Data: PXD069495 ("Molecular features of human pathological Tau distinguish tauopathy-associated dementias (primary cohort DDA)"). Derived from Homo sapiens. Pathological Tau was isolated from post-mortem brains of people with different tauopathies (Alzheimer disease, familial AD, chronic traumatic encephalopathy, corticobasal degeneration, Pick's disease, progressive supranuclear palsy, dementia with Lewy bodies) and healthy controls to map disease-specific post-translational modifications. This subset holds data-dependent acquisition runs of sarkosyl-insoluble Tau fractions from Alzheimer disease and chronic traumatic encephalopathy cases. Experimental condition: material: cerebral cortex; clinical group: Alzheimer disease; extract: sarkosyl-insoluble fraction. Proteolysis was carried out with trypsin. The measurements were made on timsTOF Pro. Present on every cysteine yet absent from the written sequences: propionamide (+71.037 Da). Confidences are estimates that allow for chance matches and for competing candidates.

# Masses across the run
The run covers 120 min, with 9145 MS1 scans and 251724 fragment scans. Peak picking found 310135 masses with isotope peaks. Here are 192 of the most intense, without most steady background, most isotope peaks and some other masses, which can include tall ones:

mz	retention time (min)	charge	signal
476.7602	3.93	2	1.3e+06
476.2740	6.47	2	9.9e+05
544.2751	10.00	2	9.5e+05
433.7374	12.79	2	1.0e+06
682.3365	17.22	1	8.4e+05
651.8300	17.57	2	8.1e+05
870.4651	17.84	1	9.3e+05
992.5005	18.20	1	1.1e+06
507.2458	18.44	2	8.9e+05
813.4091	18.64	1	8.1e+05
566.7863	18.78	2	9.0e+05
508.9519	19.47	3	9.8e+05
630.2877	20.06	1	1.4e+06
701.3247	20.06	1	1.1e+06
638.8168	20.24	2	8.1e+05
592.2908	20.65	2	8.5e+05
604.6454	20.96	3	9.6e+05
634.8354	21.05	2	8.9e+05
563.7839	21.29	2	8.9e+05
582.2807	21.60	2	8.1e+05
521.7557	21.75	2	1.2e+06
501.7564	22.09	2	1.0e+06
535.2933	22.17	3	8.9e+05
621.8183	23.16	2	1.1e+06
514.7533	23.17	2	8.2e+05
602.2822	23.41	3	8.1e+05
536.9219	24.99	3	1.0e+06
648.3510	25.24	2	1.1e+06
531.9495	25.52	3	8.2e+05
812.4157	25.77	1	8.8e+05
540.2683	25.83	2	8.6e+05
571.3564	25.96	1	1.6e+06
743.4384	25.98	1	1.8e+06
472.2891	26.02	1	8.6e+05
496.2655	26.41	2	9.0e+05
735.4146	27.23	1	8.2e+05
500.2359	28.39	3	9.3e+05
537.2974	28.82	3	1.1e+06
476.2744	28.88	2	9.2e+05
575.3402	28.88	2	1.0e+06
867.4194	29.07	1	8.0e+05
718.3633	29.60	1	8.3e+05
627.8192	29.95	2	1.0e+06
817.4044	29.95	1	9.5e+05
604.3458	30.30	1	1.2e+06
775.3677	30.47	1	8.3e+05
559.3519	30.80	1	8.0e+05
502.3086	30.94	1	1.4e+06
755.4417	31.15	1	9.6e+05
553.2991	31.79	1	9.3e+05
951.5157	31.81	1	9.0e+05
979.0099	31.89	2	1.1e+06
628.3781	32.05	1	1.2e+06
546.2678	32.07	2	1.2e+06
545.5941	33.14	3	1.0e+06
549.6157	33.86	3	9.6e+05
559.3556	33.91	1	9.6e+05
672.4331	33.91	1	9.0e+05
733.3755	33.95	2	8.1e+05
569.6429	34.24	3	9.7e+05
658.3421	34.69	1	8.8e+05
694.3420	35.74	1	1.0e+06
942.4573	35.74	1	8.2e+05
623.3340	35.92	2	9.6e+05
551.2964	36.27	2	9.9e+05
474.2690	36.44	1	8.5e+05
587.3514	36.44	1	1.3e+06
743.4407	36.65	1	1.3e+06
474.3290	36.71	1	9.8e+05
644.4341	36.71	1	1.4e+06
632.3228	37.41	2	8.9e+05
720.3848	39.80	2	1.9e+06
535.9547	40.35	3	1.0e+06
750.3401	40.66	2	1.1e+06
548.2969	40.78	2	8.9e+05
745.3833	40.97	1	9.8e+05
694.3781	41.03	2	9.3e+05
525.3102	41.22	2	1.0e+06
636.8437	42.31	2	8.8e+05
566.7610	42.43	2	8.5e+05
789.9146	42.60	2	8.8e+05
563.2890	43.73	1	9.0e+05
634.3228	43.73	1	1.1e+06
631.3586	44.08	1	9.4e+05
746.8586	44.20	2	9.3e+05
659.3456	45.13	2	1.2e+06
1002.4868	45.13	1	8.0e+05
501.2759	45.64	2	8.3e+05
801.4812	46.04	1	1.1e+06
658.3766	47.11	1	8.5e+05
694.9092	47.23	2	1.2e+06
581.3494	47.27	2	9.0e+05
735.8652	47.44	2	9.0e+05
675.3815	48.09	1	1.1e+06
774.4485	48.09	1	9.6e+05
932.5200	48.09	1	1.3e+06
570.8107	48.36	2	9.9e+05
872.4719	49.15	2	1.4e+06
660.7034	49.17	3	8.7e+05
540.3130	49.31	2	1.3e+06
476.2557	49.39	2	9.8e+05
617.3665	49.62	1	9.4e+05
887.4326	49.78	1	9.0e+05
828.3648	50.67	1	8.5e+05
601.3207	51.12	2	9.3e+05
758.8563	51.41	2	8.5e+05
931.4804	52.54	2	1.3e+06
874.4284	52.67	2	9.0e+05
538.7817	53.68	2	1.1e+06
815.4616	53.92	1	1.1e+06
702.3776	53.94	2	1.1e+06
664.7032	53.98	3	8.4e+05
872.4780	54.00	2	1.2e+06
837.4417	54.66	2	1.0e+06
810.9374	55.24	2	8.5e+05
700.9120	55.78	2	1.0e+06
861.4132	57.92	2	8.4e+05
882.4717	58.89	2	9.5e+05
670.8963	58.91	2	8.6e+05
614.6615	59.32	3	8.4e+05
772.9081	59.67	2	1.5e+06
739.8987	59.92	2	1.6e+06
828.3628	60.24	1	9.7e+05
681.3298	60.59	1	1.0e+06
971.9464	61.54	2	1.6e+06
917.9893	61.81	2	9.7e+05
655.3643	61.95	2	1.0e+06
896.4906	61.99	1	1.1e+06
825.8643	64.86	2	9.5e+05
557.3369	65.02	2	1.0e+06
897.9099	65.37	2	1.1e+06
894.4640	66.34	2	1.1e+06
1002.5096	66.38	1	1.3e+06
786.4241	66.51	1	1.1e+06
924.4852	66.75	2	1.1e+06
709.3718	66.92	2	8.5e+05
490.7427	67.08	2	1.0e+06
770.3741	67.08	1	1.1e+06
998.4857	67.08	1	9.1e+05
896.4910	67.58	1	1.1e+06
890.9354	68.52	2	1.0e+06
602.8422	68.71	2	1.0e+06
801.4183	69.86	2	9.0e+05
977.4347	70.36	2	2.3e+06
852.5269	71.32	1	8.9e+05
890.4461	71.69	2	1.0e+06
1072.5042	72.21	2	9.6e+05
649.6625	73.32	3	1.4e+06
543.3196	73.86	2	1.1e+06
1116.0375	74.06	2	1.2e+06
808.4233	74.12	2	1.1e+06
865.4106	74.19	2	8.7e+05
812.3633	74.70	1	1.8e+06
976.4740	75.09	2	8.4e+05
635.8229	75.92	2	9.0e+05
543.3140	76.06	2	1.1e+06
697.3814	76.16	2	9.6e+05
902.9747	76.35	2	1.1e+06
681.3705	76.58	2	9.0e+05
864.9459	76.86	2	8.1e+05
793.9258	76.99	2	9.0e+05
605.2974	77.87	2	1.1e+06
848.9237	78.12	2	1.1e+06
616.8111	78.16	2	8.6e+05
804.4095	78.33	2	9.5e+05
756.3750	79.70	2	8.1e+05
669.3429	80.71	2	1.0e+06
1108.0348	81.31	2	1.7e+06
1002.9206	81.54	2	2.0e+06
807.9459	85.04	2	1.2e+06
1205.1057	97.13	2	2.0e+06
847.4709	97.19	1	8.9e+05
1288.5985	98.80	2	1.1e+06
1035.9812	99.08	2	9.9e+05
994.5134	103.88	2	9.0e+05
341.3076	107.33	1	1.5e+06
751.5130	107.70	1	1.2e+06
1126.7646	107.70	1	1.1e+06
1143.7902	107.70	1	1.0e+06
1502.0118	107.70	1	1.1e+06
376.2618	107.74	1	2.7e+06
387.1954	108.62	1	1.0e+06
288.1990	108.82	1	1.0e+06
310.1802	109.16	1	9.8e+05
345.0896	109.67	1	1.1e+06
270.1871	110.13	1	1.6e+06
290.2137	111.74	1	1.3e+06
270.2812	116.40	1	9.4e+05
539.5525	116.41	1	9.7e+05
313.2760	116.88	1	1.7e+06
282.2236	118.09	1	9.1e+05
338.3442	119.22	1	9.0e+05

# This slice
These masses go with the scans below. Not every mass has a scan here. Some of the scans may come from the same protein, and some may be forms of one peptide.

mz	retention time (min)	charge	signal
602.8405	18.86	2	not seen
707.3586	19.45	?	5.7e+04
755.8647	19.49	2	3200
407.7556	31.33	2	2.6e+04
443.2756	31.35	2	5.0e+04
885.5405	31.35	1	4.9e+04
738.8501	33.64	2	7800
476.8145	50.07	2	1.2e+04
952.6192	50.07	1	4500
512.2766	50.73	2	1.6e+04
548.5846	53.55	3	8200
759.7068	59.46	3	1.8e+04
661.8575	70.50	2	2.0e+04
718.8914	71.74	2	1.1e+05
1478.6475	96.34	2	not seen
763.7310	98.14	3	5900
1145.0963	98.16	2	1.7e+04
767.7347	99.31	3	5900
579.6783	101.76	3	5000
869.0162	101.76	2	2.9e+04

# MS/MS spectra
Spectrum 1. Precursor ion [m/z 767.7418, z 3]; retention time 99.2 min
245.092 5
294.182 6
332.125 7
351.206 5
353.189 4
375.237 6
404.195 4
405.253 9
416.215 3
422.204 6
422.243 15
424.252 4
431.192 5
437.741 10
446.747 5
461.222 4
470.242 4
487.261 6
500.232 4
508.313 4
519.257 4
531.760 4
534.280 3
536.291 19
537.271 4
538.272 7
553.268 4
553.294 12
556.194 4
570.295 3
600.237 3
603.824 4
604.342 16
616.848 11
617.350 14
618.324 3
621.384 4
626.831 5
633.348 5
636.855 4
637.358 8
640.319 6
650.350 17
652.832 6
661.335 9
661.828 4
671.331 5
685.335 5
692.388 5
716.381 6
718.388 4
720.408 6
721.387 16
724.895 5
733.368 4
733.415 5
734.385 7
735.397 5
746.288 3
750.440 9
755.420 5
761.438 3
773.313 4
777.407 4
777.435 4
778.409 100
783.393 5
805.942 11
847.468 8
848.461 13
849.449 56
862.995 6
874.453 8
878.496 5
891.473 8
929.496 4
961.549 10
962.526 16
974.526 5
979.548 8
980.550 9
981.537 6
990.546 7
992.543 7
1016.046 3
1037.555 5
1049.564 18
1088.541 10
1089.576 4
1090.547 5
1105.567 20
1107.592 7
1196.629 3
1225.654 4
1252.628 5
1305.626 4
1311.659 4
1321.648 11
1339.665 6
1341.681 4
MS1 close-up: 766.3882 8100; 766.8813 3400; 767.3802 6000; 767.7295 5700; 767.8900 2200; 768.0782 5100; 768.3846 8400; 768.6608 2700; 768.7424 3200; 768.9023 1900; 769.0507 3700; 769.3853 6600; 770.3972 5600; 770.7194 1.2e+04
Labelled peaks: y2+ (294.18), y5+ (604.34), y12++ (617.35), b13-NH3++ (718.39), y7+ (778.41), b15++ (805.94), y8+ (849.45), y10+ (1049.56)
Best candidate: (pyro)-QNM(ox)KDLILLLATVASSVPNFK, outside chance
Protein: Cytidine and dCMP deaminase domain-containing protein 1 (CDADC1, Q9BWV3), if the peptide is right

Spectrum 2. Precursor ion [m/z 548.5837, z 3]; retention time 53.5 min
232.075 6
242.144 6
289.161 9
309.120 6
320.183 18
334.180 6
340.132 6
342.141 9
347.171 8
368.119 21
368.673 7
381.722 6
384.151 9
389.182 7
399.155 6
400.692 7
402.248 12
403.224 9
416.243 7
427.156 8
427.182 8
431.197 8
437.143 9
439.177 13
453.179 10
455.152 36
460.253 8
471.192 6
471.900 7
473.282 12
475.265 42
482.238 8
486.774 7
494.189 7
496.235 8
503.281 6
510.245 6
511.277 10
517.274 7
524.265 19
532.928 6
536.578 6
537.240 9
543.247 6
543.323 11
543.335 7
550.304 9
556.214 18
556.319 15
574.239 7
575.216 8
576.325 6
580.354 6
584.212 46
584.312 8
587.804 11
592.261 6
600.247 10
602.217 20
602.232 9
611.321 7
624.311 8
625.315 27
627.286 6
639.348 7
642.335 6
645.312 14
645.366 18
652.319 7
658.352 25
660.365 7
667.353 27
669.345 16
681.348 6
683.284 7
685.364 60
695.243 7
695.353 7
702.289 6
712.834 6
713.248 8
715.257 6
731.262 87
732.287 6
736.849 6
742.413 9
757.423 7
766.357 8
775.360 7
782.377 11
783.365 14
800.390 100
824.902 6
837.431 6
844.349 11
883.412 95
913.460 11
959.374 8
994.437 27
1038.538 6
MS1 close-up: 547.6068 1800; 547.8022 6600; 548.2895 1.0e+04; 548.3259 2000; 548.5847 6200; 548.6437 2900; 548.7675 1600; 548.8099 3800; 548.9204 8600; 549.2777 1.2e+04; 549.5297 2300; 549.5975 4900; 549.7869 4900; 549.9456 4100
Labelled peaks: y2+ (289.16), y6-H2O++ (334.18), b3+ (368.12), y7++ (400.69), y3+ (402.25), a4+ (427.16), b4-H2O+ (437.14), b4+ (455.15), b8-H2O++ (471.19), y4+ (473.28), y5+ (556.32), b5-H2O+ (584.21), b5+ (602.22), y6-H2O+ (667.35), y6+ (685.36), b6-H2O+ (713.25), b6+ (731.26), y7-H2O+ (782.38), y7-NH3+ (783.37), y7+ (800.39), b7+ (844.35), y8+ (913.46), b8+ (959.37)
Best candidate: DDHSFELDET(-h2o)ALNR, probable
Protein: Atlastin-1 (ATL1, Q8WXF7)

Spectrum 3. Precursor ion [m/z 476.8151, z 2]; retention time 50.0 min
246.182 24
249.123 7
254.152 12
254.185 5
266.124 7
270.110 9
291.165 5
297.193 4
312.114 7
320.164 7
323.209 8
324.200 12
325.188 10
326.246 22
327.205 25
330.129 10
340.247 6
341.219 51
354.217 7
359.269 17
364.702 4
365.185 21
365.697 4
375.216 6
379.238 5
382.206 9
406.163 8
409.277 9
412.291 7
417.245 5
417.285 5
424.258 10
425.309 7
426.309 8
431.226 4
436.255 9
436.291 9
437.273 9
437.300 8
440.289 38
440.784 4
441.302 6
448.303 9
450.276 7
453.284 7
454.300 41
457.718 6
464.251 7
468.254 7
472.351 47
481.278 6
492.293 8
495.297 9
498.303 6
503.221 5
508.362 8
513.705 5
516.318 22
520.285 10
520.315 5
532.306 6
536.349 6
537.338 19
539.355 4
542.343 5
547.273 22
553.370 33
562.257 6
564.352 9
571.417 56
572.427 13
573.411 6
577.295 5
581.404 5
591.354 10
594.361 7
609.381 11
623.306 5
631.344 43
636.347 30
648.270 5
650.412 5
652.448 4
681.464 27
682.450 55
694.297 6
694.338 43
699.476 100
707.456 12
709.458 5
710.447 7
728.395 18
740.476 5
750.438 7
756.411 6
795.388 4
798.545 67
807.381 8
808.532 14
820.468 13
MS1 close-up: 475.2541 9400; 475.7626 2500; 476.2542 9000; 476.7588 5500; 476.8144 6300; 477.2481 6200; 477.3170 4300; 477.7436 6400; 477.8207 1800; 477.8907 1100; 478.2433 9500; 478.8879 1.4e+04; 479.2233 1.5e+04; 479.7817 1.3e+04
Labelled peaks: y2+ (246.18), b3+ (254.15), internal PVQ (325.19), internal VLI (326.25), internal VQV (327.21), internal QVL (341.22), a4+ (354.22), y3+ (359.27), b4-NH3+ (365.19), b4+ (382.21), internal PVQV (424.26), internal VQVL (440.29), y8++ (448.30), a5+ (453.28), internal QVLI (454.30), b5-NH3+ (464.25), y4+ (472.35), b5+ (481.28), internal PVQVL (537.34), y5+ (571.42), b6+ (594.36), y6-NH3+ (682.45), y6+ (699.48), b7+ (707.46), y7+ (798.55)
Best candidate: GPVQVLIVK, secure
Protein: Atlastin-1 (ATL1, Q8WXF7)

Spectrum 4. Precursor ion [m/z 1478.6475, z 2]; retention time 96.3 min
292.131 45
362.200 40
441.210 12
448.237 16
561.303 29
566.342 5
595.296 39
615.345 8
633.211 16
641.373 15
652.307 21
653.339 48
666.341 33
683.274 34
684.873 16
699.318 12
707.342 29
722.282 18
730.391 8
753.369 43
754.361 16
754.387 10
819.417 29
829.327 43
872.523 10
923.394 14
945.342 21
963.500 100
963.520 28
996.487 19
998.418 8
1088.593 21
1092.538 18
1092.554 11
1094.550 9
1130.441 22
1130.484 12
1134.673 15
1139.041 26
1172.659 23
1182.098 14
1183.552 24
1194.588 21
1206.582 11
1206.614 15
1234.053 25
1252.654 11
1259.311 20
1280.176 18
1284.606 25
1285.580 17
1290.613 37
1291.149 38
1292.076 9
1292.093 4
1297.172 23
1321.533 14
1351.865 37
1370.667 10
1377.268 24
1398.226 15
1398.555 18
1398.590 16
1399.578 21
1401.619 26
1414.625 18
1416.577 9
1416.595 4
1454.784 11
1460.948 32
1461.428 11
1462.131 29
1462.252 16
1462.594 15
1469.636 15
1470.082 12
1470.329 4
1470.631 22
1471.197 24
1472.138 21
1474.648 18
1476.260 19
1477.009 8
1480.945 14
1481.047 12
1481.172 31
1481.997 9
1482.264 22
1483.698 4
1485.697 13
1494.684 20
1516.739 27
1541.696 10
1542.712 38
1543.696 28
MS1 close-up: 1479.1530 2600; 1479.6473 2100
Labelled peaks: y3+ (448.24), y4+ (595.30), y6+ (753.37), b6+ (829.33), y8+ (963.50), y9+ (1092.55), b9+ (1130.44), y10+ (1206.58), b11-NH3+ (1398.56), precursor-H2O++ (1469.64), y13+ (1541.70)
Best candidate: YMYNQESVDWVGDYNEPLTGFSWR, probable
Protein: Atlastin-1 (ATL1, Q8WXF7)

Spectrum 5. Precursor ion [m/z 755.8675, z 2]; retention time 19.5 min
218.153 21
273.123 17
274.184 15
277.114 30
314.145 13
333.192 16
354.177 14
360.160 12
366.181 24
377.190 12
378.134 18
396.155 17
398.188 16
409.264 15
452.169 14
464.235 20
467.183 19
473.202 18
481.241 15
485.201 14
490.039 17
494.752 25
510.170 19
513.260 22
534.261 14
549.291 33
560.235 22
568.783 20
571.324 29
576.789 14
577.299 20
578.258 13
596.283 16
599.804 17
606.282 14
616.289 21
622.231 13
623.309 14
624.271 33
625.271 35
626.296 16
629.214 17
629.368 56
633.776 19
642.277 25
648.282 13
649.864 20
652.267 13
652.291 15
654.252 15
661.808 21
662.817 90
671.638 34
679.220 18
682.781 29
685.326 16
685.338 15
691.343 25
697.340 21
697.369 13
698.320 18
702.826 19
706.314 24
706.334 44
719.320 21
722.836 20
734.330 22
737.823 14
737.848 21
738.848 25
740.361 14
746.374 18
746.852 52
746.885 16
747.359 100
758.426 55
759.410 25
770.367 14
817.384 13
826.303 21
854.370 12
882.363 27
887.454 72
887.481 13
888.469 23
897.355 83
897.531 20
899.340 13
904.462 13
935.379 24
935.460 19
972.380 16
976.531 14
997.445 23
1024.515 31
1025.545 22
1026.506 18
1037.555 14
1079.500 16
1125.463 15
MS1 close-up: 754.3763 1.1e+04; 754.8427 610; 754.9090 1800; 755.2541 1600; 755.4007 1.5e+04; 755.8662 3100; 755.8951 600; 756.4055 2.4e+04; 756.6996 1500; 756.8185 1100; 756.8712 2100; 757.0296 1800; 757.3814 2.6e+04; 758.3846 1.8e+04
Labelled peaks: y2+ (274.18), y9++ (576.79), b6+ (624.27), y5+ (629.37), y11++ (662.82), y12-H2O++ (697.34), y12++ (706.33), precursor-H2O++ (746.85), precursor-NH3++ (747.36), y6+ (758.43), b8+ (882.36), y7+ (887.45), y8+ (1024.52)
Best candidate: VSGN(deam)QHEELQNVR, probable
Protein: Atlastin-1 (ATL1, Q8WXF7)

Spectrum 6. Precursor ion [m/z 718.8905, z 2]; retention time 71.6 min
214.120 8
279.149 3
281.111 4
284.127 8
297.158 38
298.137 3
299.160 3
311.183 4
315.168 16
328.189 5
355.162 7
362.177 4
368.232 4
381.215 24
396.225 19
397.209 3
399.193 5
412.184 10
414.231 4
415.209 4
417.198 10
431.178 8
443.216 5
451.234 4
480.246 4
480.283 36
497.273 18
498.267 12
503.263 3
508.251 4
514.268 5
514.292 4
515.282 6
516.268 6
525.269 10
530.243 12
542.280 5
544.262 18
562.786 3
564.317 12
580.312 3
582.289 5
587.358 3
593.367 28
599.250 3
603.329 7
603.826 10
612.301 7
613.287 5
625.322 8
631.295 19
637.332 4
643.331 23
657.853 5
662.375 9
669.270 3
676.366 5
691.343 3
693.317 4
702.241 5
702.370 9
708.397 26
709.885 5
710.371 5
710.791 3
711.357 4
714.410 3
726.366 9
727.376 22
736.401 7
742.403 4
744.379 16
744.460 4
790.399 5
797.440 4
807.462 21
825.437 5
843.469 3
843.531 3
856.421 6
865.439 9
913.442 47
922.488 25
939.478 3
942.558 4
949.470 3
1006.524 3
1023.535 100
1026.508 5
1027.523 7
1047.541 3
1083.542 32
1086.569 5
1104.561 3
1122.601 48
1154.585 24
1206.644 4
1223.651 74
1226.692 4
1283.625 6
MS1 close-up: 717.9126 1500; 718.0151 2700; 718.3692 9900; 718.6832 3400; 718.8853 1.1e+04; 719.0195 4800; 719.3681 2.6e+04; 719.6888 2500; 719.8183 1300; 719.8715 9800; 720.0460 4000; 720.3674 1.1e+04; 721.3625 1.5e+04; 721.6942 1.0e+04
Labelled peaks: b2+ (214.12), b3-H2O+ (297.16), b3-NH3+ (298.14), b3+ (315.17), internal VDI (328.19), y3+ (381.22), b4-H2O+ (396.23), b4-NH3+ (397.21), b4+ (414.23), internal TVTD (417.20), internal TDVD (431.18), internal DVDI (443.22), y4+ (480.28), b5-H2O+ (497.27), y9-H2O++ (503.26), b5+ (515.28), y5+ (593.37), y11-H2O++ (603.33), y11-NH3++ (603.83), b6-H2O+ (612.30), b6-NH3+ (613.29), y6+ (708.40), precursor-H2O++ (709.89), precursor-NH3++ (710.37), b7-H2O+ (711.36), y7+ (807.46), y8+ (922.49), b9-H2O+ (939.48), y9-NH3+ (1006.52), y9+ (1023.54), y10+ (1122.60), y11-NH3+ (1206.64), y11+ (1223.65)
Best candidate: NVTVTDVDIVFSK, secure
Protein: Tubulin polymerization-promoting protein (TPPP, O94811)

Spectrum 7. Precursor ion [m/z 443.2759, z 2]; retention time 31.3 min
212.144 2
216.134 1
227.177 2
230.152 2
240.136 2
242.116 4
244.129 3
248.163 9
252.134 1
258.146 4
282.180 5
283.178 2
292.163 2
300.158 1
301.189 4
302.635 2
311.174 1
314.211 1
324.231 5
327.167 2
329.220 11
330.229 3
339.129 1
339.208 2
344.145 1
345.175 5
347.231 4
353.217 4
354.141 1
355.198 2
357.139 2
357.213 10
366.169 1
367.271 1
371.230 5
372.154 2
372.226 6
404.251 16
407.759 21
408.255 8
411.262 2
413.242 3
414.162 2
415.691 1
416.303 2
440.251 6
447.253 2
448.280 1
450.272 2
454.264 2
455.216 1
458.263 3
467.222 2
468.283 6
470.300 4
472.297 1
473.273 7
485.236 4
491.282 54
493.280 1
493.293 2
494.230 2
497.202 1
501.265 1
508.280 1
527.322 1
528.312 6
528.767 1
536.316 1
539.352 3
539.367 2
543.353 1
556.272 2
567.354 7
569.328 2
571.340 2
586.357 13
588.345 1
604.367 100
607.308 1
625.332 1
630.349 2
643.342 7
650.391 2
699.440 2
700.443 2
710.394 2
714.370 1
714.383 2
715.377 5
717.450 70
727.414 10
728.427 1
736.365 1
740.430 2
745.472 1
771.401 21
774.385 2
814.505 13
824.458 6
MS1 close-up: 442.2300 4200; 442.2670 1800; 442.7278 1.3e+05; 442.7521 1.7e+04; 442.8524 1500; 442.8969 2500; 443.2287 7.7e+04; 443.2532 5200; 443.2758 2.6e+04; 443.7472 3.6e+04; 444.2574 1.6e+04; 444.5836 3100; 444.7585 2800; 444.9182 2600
Labelled peaks: internal II (227.18), y2-H2O+ (230.15), internal ISG-H2O (240.14), internal SGV (244.13), y2+ (248.16), internal ISG (258.15), b3+ (282.18), internal IIS (314.21), internal PII (324.23), y3-H2O+ (329.22), internal SGVT (345.18), y3+ (347.23), internal ISGV (357.21), internal IISG (371.23), y4+ (404.25), y8++ (407.76), internal PIIS (411.26), internal PIISG (468.28), y5-H2O+ (473.27), y5+ (491.28), internal PIISGV (567.35), y6-H2O+ (586.36), y6+ (604.37), y7-H2O+ (699.44), y7+ (717.45), y8+ (814.51)
Best candidate: APIISGVTK, secure
Protein: Tubulin polymerization-promoting protein (TPPP, O94811)

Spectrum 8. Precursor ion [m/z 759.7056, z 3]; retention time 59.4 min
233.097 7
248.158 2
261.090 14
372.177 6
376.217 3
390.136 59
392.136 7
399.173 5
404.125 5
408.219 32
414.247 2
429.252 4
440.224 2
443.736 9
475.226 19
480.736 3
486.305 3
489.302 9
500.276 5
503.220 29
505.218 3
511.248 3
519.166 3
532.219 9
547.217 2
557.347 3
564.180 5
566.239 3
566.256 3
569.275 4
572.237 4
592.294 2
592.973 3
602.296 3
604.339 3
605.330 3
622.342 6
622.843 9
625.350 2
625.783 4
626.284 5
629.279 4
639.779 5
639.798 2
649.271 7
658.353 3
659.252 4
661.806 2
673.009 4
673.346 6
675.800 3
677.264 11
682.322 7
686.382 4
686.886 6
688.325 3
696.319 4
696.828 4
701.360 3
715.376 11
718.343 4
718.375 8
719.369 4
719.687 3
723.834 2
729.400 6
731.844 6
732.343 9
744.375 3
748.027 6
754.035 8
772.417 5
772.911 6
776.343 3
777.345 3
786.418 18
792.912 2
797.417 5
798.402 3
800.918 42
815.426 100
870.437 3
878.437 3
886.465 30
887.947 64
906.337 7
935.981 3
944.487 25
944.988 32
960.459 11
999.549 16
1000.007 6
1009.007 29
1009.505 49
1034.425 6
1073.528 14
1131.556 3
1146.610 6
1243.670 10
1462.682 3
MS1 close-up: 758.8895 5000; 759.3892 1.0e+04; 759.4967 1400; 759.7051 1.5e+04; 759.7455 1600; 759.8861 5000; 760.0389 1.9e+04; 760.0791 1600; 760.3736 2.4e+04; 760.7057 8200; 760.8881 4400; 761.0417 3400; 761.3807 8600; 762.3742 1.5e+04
Labelled peaks: a2+ (233.10), y2+ (248.16), b2+ (261.09), internal EEI (372.18), y3+ (376.22), b3+ (390.14), internal CGGD (404.13), y7++ (408.22), internal PFLA (429.25), y8++ (443.74), a4+ (475.23), internal KPFL (486.31), y4+ (489.30), y9++ (500.28), b4+ (503.22), b10++ (566.24), y5+ (604.34), y11++ (622.34), b11++ (639.78), a5+ (649.27), b5-H2O+ (659.25), y18+++ (673.01), y18+++ isotope (673.35), b5+ (677.26), y12++ (686.38), y12++ isotope (686.89), b12++ (696.32), y6-NH3+ (701.36), y6+ (718.38), b13++ (731.84), b13++ isotope (732.34), precursor-NH3+++ (754.04), y14++ (772.42), y7-H2O+ (797.42), y7-NH3+ (798.40), y15++ (800.92), y7+ (815.43), y8+ (886.47), y16++ (887.95), b8+ (906.34), y17-NH3++ (935.98), y17++ (944.49), y17++ isotope (944.99), y9+ (999.55), y18-H2O++ (1000.01), y18++ (1009.01), y18++ isotope (1009.51), b9+ (1034.43), y19++ (1073.53), y10+ (1146.61), y11+ (1243.67), b13+ (1462.68)
Best candidate: MEEICGGDKPFLAPNDLQTK, secure
Protein: Atlastin-1 (ATL1, Q8WXF7)

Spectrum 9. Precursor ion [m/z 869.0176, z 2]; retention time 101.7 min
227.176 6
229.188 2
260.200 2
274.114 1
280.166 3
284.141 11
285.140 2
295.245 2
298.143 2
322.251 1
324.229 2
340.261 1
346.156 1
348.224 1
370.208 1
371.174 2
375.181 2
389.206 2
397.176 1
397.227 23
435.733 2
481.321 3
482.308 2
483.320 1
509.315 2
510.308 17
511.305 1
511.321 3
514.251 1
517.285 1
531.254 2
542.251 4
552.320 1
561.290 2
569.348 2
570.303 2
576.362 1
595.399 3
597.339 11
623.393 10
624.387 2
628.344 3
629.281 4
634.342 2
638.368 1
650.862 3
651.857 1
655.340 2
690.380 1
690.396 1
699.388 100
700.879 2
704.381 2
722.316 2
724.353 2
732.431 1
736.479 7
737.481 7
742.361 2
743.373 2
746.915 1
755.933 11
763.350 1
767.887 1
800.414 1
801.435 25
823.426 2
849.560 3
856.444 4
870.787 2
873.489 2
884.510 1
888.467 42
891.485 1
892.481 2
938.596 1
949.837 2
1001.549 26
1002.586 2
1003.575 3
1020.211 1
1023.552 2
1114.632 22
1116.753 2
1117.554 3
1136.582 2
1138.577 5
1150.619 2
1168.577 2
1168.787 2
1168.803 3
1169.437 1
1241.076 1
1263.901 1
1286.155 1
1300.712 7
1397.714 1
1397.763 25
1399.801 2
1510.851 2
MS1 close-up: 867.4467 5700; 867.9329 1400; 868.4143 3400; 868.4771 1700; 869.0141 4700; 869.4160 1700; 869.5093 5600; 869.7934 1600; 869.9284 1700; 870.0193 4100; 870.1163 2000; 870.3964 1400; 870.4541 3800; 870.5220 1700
Labelled peaks: b2+ (227.18), y2+ (260.20), internal PW (284.14), b3-H2O+ (322.25), internal LIP (324.23), b3+ (340.26), y8-H2O++ (435.73), internal LIPW (510.31), a5+ (595.40), internal PWLLS (597.34), b5+ (623.39), y11++ (650.86), y12-H2O++ (690.38), y12++ (699.39), y6+ (704.38), b6+ (736.48), y13-H2O++ (746.92), y13++ (755.93), y7+ (801.44), b7+ (849.56), y8+ (888.47), y9+ (1001.55), y10+ (1114.63), y11+ (1300.71), y12+ (1397.76), y13+ (1510.85)
Best candidate: ILIPWLLSPESLDIK, secure
Protein: Atlastin-1 (ATL1, Q8WXF7)

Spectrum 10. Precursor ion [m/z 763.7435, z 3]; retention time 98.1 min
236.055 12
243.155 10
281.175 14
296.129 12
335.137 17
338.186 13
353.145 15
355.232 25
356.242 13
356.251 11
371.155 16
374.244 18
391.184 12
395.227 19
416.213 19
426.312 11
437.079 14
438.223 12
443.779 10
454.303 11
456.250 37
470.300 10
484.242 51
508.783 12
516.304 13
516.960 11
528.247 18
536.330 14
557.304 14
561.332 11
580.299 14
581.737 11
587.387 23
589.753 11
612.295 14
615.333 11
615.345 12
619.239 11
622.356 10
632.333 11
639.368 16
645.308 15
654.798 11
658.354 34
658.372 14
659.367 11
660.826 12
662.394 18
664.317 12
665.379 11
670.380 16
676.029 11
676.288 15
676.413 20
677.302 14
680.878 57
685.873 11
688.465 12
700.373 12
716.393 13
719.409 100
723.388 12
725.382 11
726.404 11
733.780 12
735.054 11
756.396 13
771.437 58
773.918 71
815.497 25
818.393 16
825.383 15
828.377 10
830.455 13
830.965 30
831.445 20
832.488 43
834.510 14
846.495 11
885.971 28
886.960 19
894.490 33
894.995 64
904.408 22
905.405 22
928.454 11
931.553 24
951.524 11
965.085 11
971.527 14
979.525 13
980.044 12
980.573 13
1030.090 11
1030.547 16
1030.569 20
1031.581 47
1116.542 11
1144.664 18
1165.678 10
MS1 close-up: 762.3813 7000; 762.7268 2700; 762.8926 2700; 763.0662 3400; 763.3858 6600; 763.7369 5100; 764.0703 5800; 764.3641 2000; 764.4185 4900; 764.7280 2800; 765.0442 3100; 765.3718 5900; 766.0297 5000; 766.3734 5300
Labelled peaks: internal IQI (355.23), b4-H2O+ (371.16), internal IFL (374.24), y4+ (416.21), b5-H2O+ (484.24), y9++ (516.30), b6-H2O+ (612.30), y6+ (658.35), y12++ (680.88), b7-H2O+ (725.38), y7+ (771.44), y13++ (773.92), y14++ (830.46), y15-NH3++ (885.97), y15++ (894.49), y15++ isotope (895.00), y17++ (979.53), y9+ (1031.58), y10+ (1144.66)
Best candidate: ETTGIQIWSEIFLINKPDGK, secure
Protein: Atlastin-1 (ATL1, Q8WXF7)

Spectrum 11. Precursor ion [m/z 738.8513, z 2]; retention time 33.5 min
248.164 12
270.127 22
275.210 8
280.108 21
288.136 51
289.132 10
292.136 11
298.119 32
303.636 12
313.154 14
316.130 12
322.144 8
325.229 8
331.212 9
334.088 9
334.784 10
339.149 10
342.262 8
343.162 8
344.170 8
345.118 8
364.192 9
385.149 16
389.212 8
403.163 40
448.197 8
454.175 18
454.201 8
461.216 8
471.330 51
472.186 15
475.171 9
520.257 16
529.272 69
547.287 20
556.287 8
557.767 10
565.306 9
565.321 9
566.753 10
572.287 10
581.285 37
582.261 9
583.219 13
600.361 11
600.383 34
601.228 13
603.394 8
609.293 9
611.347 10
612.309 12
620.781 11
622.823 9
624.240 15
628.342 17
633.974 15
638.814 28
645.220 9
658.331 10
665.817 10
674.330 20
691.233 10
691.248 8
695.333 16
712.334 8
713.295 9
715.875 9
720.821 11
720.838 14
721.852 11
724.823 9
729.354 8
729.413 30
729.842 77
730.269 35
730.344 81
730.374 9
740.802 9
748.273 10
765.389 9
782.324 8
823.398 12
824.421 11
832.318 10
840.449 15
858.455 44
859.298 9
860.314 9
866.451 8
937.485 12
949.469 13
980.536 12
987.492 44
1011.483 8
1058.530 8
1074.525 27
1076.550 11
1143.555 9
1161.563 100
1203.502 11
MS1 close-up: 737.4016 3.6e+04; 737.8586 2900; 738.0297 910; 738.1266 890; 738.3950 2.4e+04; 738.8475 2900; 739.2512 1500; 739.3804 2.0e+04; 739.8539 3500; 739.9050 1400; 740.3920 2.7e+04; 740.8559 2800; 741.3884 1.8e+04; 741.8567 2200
Labelled peaks: y2+ (275.21), a2+ (288.14), b2-H2O+ (298.12), b2+ (316.13), b3-H2O+ (385.15), b3+ (403.16), y4+ (471.33), b4-H2O+ (472.19), y10-H2O++ (572.29), y10++ (581.29), y5+ (600.36), b5-H2O+ (601.23), y11-NH3++ (665.82), y11++ (674.33), y6+ (729.41), precursor-H2O++ (729.84), b6-H2O+ (730.27), precursor-NH3++ (730.34), b6+ (748.27), y7-H2O+ (840.45), y7+ (858.46), b7-H2O+ (859.30), y8+ (987.49), y9+ (1074.53), y10-H2O+ (1143.56), y10+ (1161.56)
Best candidate: EWSSEEEEPVKK, secure
Protein: Atlastin-1 (ATL1, Q8WXF7)

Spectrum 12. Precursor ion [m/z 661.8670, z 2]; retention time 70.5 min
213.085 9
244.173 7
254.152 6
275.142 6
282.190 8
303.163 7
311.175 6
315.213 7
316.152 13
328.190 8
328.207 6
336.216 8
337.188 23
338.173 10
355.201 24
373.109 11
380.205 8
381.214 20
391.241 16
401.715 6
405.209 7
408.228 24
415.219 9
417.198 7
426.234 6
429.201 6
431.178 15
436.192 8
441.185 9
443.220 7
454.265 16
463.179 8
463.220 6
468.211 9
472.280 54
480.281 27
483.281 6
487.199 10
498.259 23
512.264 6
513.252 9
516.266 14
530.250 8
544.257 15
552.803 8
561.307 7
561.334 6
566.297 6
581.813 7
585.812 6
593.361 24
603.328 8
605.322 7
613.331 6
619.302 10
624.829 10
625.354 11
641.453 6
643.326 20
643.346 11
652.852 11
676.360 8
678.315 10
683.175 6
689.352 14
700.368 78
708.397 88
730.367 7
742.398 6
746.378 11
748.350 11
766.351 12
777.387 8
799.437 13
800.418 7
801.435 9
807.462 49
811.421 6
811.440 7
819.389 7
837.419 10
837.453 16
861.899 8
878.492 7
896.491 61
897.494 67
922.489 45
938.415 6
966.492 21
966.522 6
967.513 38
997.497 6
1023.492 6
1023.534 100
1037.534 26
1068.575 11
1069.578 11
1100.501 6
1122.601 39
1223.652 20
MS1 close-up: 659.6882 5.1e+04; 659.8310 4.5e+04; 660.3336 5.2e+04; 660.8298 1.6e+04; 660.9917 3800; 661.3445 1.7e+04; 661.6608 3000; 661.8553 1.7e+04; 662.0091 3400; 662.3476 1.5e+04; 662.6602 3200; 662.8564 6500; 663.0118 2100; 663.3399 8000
Relative to scan 6, this peptide measures about 114.05 Da lighter. Recurring here: scan 6's y4+, y5+, y6+, y7+, y8+, y9+, y10+ and y11+.
Labelled peaks: internal VTD (316.15), y3+ (381.21), internal VTDV (415.22), internal TVTD (417.20), internal TDVD (431.18), y4+ (480.28), b5-H2O+ (498.26), b5+ (516.27), y10-H2O++ (552.80), y5+ (593.36), y11-H2O++ (603.33), precursor-H2O++ (652.85), y6+ (708.40), b7+ (730.37), y7+ (807.46), y8+ (922.49), y9+ (1023.53), y10+ (1122.60), y11+ (1223.65)
Best candidate: VTVTDVDIVFSK, secure
Protein: Tubulin polymerization-promoting protein (TPPP, O94811)

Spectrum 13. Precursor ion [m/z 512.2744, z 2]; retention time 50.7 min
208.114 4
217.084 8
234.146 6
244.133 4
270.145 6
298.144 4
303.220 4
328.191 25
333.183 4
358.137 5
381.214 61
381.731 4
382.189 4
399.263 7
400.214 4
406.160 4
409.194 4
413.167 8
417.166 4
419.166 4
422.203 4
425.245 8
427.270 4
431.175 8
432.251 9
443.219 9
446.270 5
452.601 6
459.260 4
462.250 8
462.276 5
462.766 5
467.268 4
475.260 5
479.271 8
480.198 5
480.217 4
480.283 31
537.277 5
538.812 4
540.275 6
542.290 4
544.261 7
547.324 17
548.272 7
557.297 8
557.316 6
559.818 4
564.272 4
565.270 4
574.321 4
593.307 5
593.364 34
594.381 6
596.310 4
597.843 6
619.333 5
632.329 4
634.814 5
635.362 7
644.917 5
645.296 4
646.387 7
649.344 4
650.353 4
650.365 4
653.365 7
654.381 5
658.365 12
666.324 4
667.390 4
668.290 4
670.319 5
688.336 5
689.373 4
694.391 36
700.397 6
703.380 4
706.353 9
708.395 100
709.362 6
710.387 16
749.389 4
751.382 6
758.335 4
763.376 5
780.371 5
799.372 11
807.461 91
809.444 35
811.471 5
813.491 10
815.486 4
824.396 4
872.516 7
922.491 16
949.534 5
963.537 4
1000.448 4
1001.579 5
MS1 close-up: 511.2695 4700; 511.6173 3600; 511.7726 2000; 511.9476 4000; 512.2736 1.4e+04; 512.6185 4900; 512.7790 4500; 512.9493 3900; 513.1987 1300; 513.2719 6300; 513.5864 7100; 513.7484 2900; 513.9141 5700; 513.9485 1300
Against scan 12, this peptide measures about 299.19 Da lighter. Recurring here: scan 12's y3+, y4+, y5+, y6+, y7+ and y8+. Shifted by that mass: that scan's b5+ to 217.08 (b2+ here), b7+ to 431.18 (b4+ here).
Labelled peaks: b2+ (217.08), y2+ (234.15), b3-H2O+ (298.14), y3+ (381.21), b4-H2O+ (413.17), b4+ (431.18), y4-H2O+ (462.28), y4+ (480.28), b5+ (544.26), y5+ (593.36), y6+ (708.40), y7+ (807.46), y8+ (922.49)
Best candidate: TDVDIVFSK, secure
Protein: Tubulin polymerization-promoting protein (TPPP, O94811) (or a close relative)

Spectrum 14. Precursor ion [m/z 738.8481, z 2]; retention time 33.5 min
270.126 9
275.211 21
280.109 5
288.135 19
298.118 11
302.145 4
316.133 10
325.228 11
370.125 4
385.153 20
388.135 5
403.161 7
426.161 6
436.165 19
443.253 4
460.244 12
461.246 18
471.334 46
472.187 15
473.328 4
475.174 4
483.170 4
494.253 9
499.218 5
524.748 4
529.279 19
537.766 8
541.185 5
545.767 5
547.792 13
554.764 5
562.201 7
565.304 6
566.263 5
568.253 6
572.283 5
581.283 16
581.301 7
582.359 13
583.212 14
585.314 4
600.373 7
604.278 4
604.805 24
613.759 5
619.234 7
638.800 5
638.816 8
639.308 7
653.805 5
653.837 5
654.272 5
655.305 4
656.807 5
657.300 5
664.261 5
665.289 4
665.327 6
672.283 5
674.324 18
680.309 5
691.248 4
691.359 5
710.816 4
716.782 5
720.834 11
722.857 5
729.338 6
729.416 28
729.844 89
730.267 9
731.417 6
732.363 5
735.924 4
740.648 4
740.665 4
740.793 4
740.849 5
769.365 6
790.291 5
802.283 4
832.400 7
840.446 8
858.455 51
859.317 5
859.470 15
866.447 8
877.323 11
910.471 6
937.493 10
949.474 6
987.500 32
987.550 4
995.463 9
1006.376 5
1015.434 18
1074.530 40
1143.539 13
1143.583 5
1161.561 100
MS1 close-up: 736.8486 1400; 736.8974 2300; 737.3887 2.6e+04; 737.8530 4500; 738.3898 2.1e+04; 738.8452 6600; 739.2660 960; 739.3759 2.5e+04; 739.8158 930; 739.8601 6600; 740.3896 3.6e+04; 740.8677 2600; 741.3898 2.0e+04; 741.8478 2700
The same precursor as scan 11 and at about the same time. Recurring here: scan 11's y5+, y6+, y7+, y8+, y9+, y10+, y10++ and y11++.
Labelled peaks: y2+ (275.21), a2+ (288.14), b2-H2O+ (298.12), b2+ (316.13), internal EEE-H2O (370.13), b3-H2O+ (385.15), internal EEE (388.14), b3+ (403.16), y4+ (471.33), b4-H2O+ (472.19), y8++ (494.25), y9++ (537.77), y10-H2O++ (572.28), y10++ (581.28), y5-H2O+ (582.36), y5+ (600.37), b5+ (619.23), y11-H2O++ (665.33), y11++ (674.32), y6+ (729.42), precursor-H2O++ (729.84), b6-H2O+ (730.27), y7-H2O+ (840.45), y7+ (858.46), b7-H2O+ (859.32), b7+ (877.32), y8+ (987.50), b8+ (1006.38), y9+ (1074.53), y10-H2O+ (1143.54), y10+ (1161.56)
Best candidate: EWSSEEEEPVKK, secure
Protein: Atlastin-1 (ATL1, Q8WXF7)

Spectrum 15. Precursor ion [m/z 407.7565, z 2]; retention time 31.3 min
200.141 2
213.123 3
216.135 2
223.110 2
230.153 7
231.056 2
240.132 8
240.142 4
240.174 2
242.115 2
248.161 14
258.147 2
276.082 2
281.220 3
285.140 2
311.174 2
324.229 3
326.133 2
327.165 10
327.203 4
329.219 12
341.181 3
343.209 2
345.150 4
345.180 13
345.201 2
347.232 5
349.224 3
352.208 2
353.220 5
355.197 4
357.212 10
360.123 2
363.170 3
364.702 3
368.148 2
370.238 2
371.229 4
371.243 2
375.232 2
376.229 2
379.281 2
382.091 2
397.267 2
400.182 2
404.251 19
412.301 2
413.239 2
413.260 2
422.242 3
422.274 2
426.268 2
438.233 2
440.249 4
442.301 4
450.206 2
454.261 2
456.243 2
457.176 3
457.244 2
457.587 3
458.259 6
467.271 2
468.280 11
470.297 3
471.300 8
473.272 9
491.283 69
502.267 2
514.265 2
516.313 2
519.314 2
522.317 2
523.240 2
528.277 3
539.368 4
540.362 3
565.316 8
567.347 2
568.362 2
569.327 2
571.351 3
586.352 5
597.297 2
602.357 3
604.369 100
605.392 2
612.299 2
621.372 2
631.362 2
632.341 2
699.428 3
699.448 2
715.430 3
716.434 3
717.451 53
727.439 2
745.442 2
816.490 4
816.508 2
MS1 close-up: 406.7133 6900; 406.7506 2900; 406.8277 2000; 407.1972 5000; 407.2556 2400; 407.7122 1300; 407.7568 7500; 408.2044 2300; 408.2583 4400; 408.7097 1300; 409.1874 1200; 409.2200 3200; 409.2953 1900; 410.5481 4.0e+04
Compared with scan 7, the neutral mass is about 71.04 Da lighter. The two peak together, so the shorter may have broken off the longer in the ion source. Shared peaks include scan 7's y2+, y3+, y4+, y5+, y6+ and y7+.
Labelled peaks: y2-H2O+ (230.15), internal ISG-H2O (240.13), y2+ (248.16), internal ISG (258.15), b3+ (324.23), y3-H2O+ (329.22), internal SGVT (345.18), y3+ (347.23), internal ISGV (357.21), internal IISG (371.23), y4+ (404.25), b5+ (468.28), y5-H2O+ (473.27), y5+ (491.28), b6+ (567.35), y6-H2O+ (586.35), y6+ (604.37), y7-H2O+ (699.45), y7+ (717.45)
Best candidate: PIISGVTK, secure
Protein: Tubulin polymerization-promoting protein (TPPP, O94811)

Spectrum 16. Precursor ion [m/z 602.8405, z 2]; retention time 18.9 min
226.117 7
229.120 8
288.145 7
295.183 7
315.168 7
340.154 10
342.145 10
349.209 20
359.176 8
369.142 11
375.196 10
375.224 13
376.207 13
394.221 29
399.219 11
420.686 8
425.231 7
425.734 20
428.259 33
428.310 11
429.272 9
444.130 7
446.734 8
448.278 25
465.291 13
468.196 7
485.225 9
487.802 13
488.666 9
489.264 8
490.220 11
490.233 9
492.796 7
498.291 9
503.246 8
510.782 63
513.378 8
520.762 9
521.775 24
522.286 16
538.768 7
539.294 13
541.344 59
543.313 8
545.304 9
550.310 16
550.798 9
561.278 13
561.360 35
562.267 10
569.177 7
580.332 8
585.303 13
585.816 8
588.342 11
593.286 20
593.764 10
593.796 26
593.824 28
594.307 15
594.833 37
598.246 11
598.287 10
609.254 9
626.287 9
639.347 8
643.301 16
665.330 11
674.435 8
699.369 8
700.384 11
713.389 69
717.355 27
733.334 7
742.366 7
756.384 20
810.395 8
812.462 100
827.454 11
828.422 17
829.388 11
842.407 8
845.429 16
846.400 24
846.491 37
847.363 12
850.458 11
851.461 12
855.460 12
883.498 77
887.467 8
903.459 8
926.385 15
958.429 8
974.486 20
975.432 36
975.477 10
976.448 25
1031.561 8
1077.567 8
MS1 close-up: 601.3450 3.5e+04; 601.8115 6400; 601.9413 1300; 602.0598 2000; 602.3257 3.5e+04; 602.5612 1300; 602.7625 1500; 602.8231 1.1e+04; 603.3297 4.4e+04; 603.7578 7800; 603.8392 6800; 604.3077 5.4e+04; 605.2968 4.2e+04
Labelled peaks: y3+ (349.21), y4+ (448.28), y9++ (487.80), b10-NH3++ (520.76), y10++ (545.30), y5+ (561.36), precursor-NH3++ (593.82), b6-NH3+ (626.29), b6+ (643.30), y6+ (674.44), b7+ (756.38), y8+ (846.49), b8+ (855.46)
Best candidate: NDKGDIIVTTK isolated at M+1, probable
Protein: Exocyst complex component 2 (EXOC2, Q96KP1)
Probable second peptide in the scan: KGHAVGDIPGVR (2+, m/z 603.34): b4+ (394.22), y4+ (428.26), y5+ (541.34), b6+ (550.31), y7+ (713.39), y8+ (812.46), y9+ (883.50), b11+ (1031.56)

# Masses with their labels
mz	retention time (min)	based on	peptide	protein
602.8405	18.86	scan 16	NDKGDIIVTTK isolated at M+1	EXOC2
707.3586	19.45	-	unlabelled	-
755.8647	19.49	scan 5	VSGN(deam)QHEELQNVR	ATL1
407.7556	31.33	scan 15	PIISGVTK	TPPP
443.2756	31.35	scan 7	APIISGVTK	TPPP
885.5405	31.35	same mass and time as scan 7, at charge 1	APIISGVTK	TPPP
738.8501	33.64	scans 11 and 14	EWSSEEEEPVKK	ATL1
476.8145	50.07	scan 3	GPVQVLIVK	ATL1
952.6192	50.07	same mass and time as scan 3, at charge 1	GPVQVLIVK	ATL1
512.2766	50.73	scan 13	TDVDIVFSK	TPPP (or a close relative)
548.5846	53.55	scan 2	DDHSFELDET(-h2o)ALNR	ATL1
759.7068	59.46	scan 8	MEEICGGDKPFLAPNDLQTK	ATL1
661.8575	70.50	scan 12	VTVTDVDIVFSK	TPPP
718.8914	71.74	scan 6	NVTVTDVDIVFSK	TPPP
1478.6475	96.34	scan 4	YMYNQESVDWVGDYNEPLTGFSWR	ATL1
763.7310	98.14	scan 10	ETTGIQIWSEIFLINKPDGK	ATL1
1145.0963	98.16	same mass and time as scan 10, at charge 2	ETTGIQIWSEIFLINKPDGK	ATL1
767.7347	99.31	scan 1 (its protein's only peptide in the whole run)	(pyro)-QNM(ox)KDLILLLATVASSVPNFK (only a guess)	CDADC1, if the peptide is right (rests on one peptide)
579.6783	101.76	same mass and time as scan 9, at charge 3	ILIPWLLSPESLDIK	ATL1
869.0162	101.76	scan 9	ILIPWLLSPESLDIK	ATL1

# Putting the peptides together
- Scans 2, 3, 4, 5, 8, 9, 10, 11 and 14: 8 peptides of Atlastin-1 (ATL1, Q8WXF7). These scans cover residues 20-31, 33-55, 90-113, 119-138, 242-254, 299-313 and 371-390 of its 558 residues.
- Scans 6, 7, 12, 13 and 15: 5 peptides of Tubulin polymerization-promoting protein (TPPP, O94811). These scans cover residues 90-102 and 148-156 of its 219 residues. 1 of the peptides could also come from a close relative.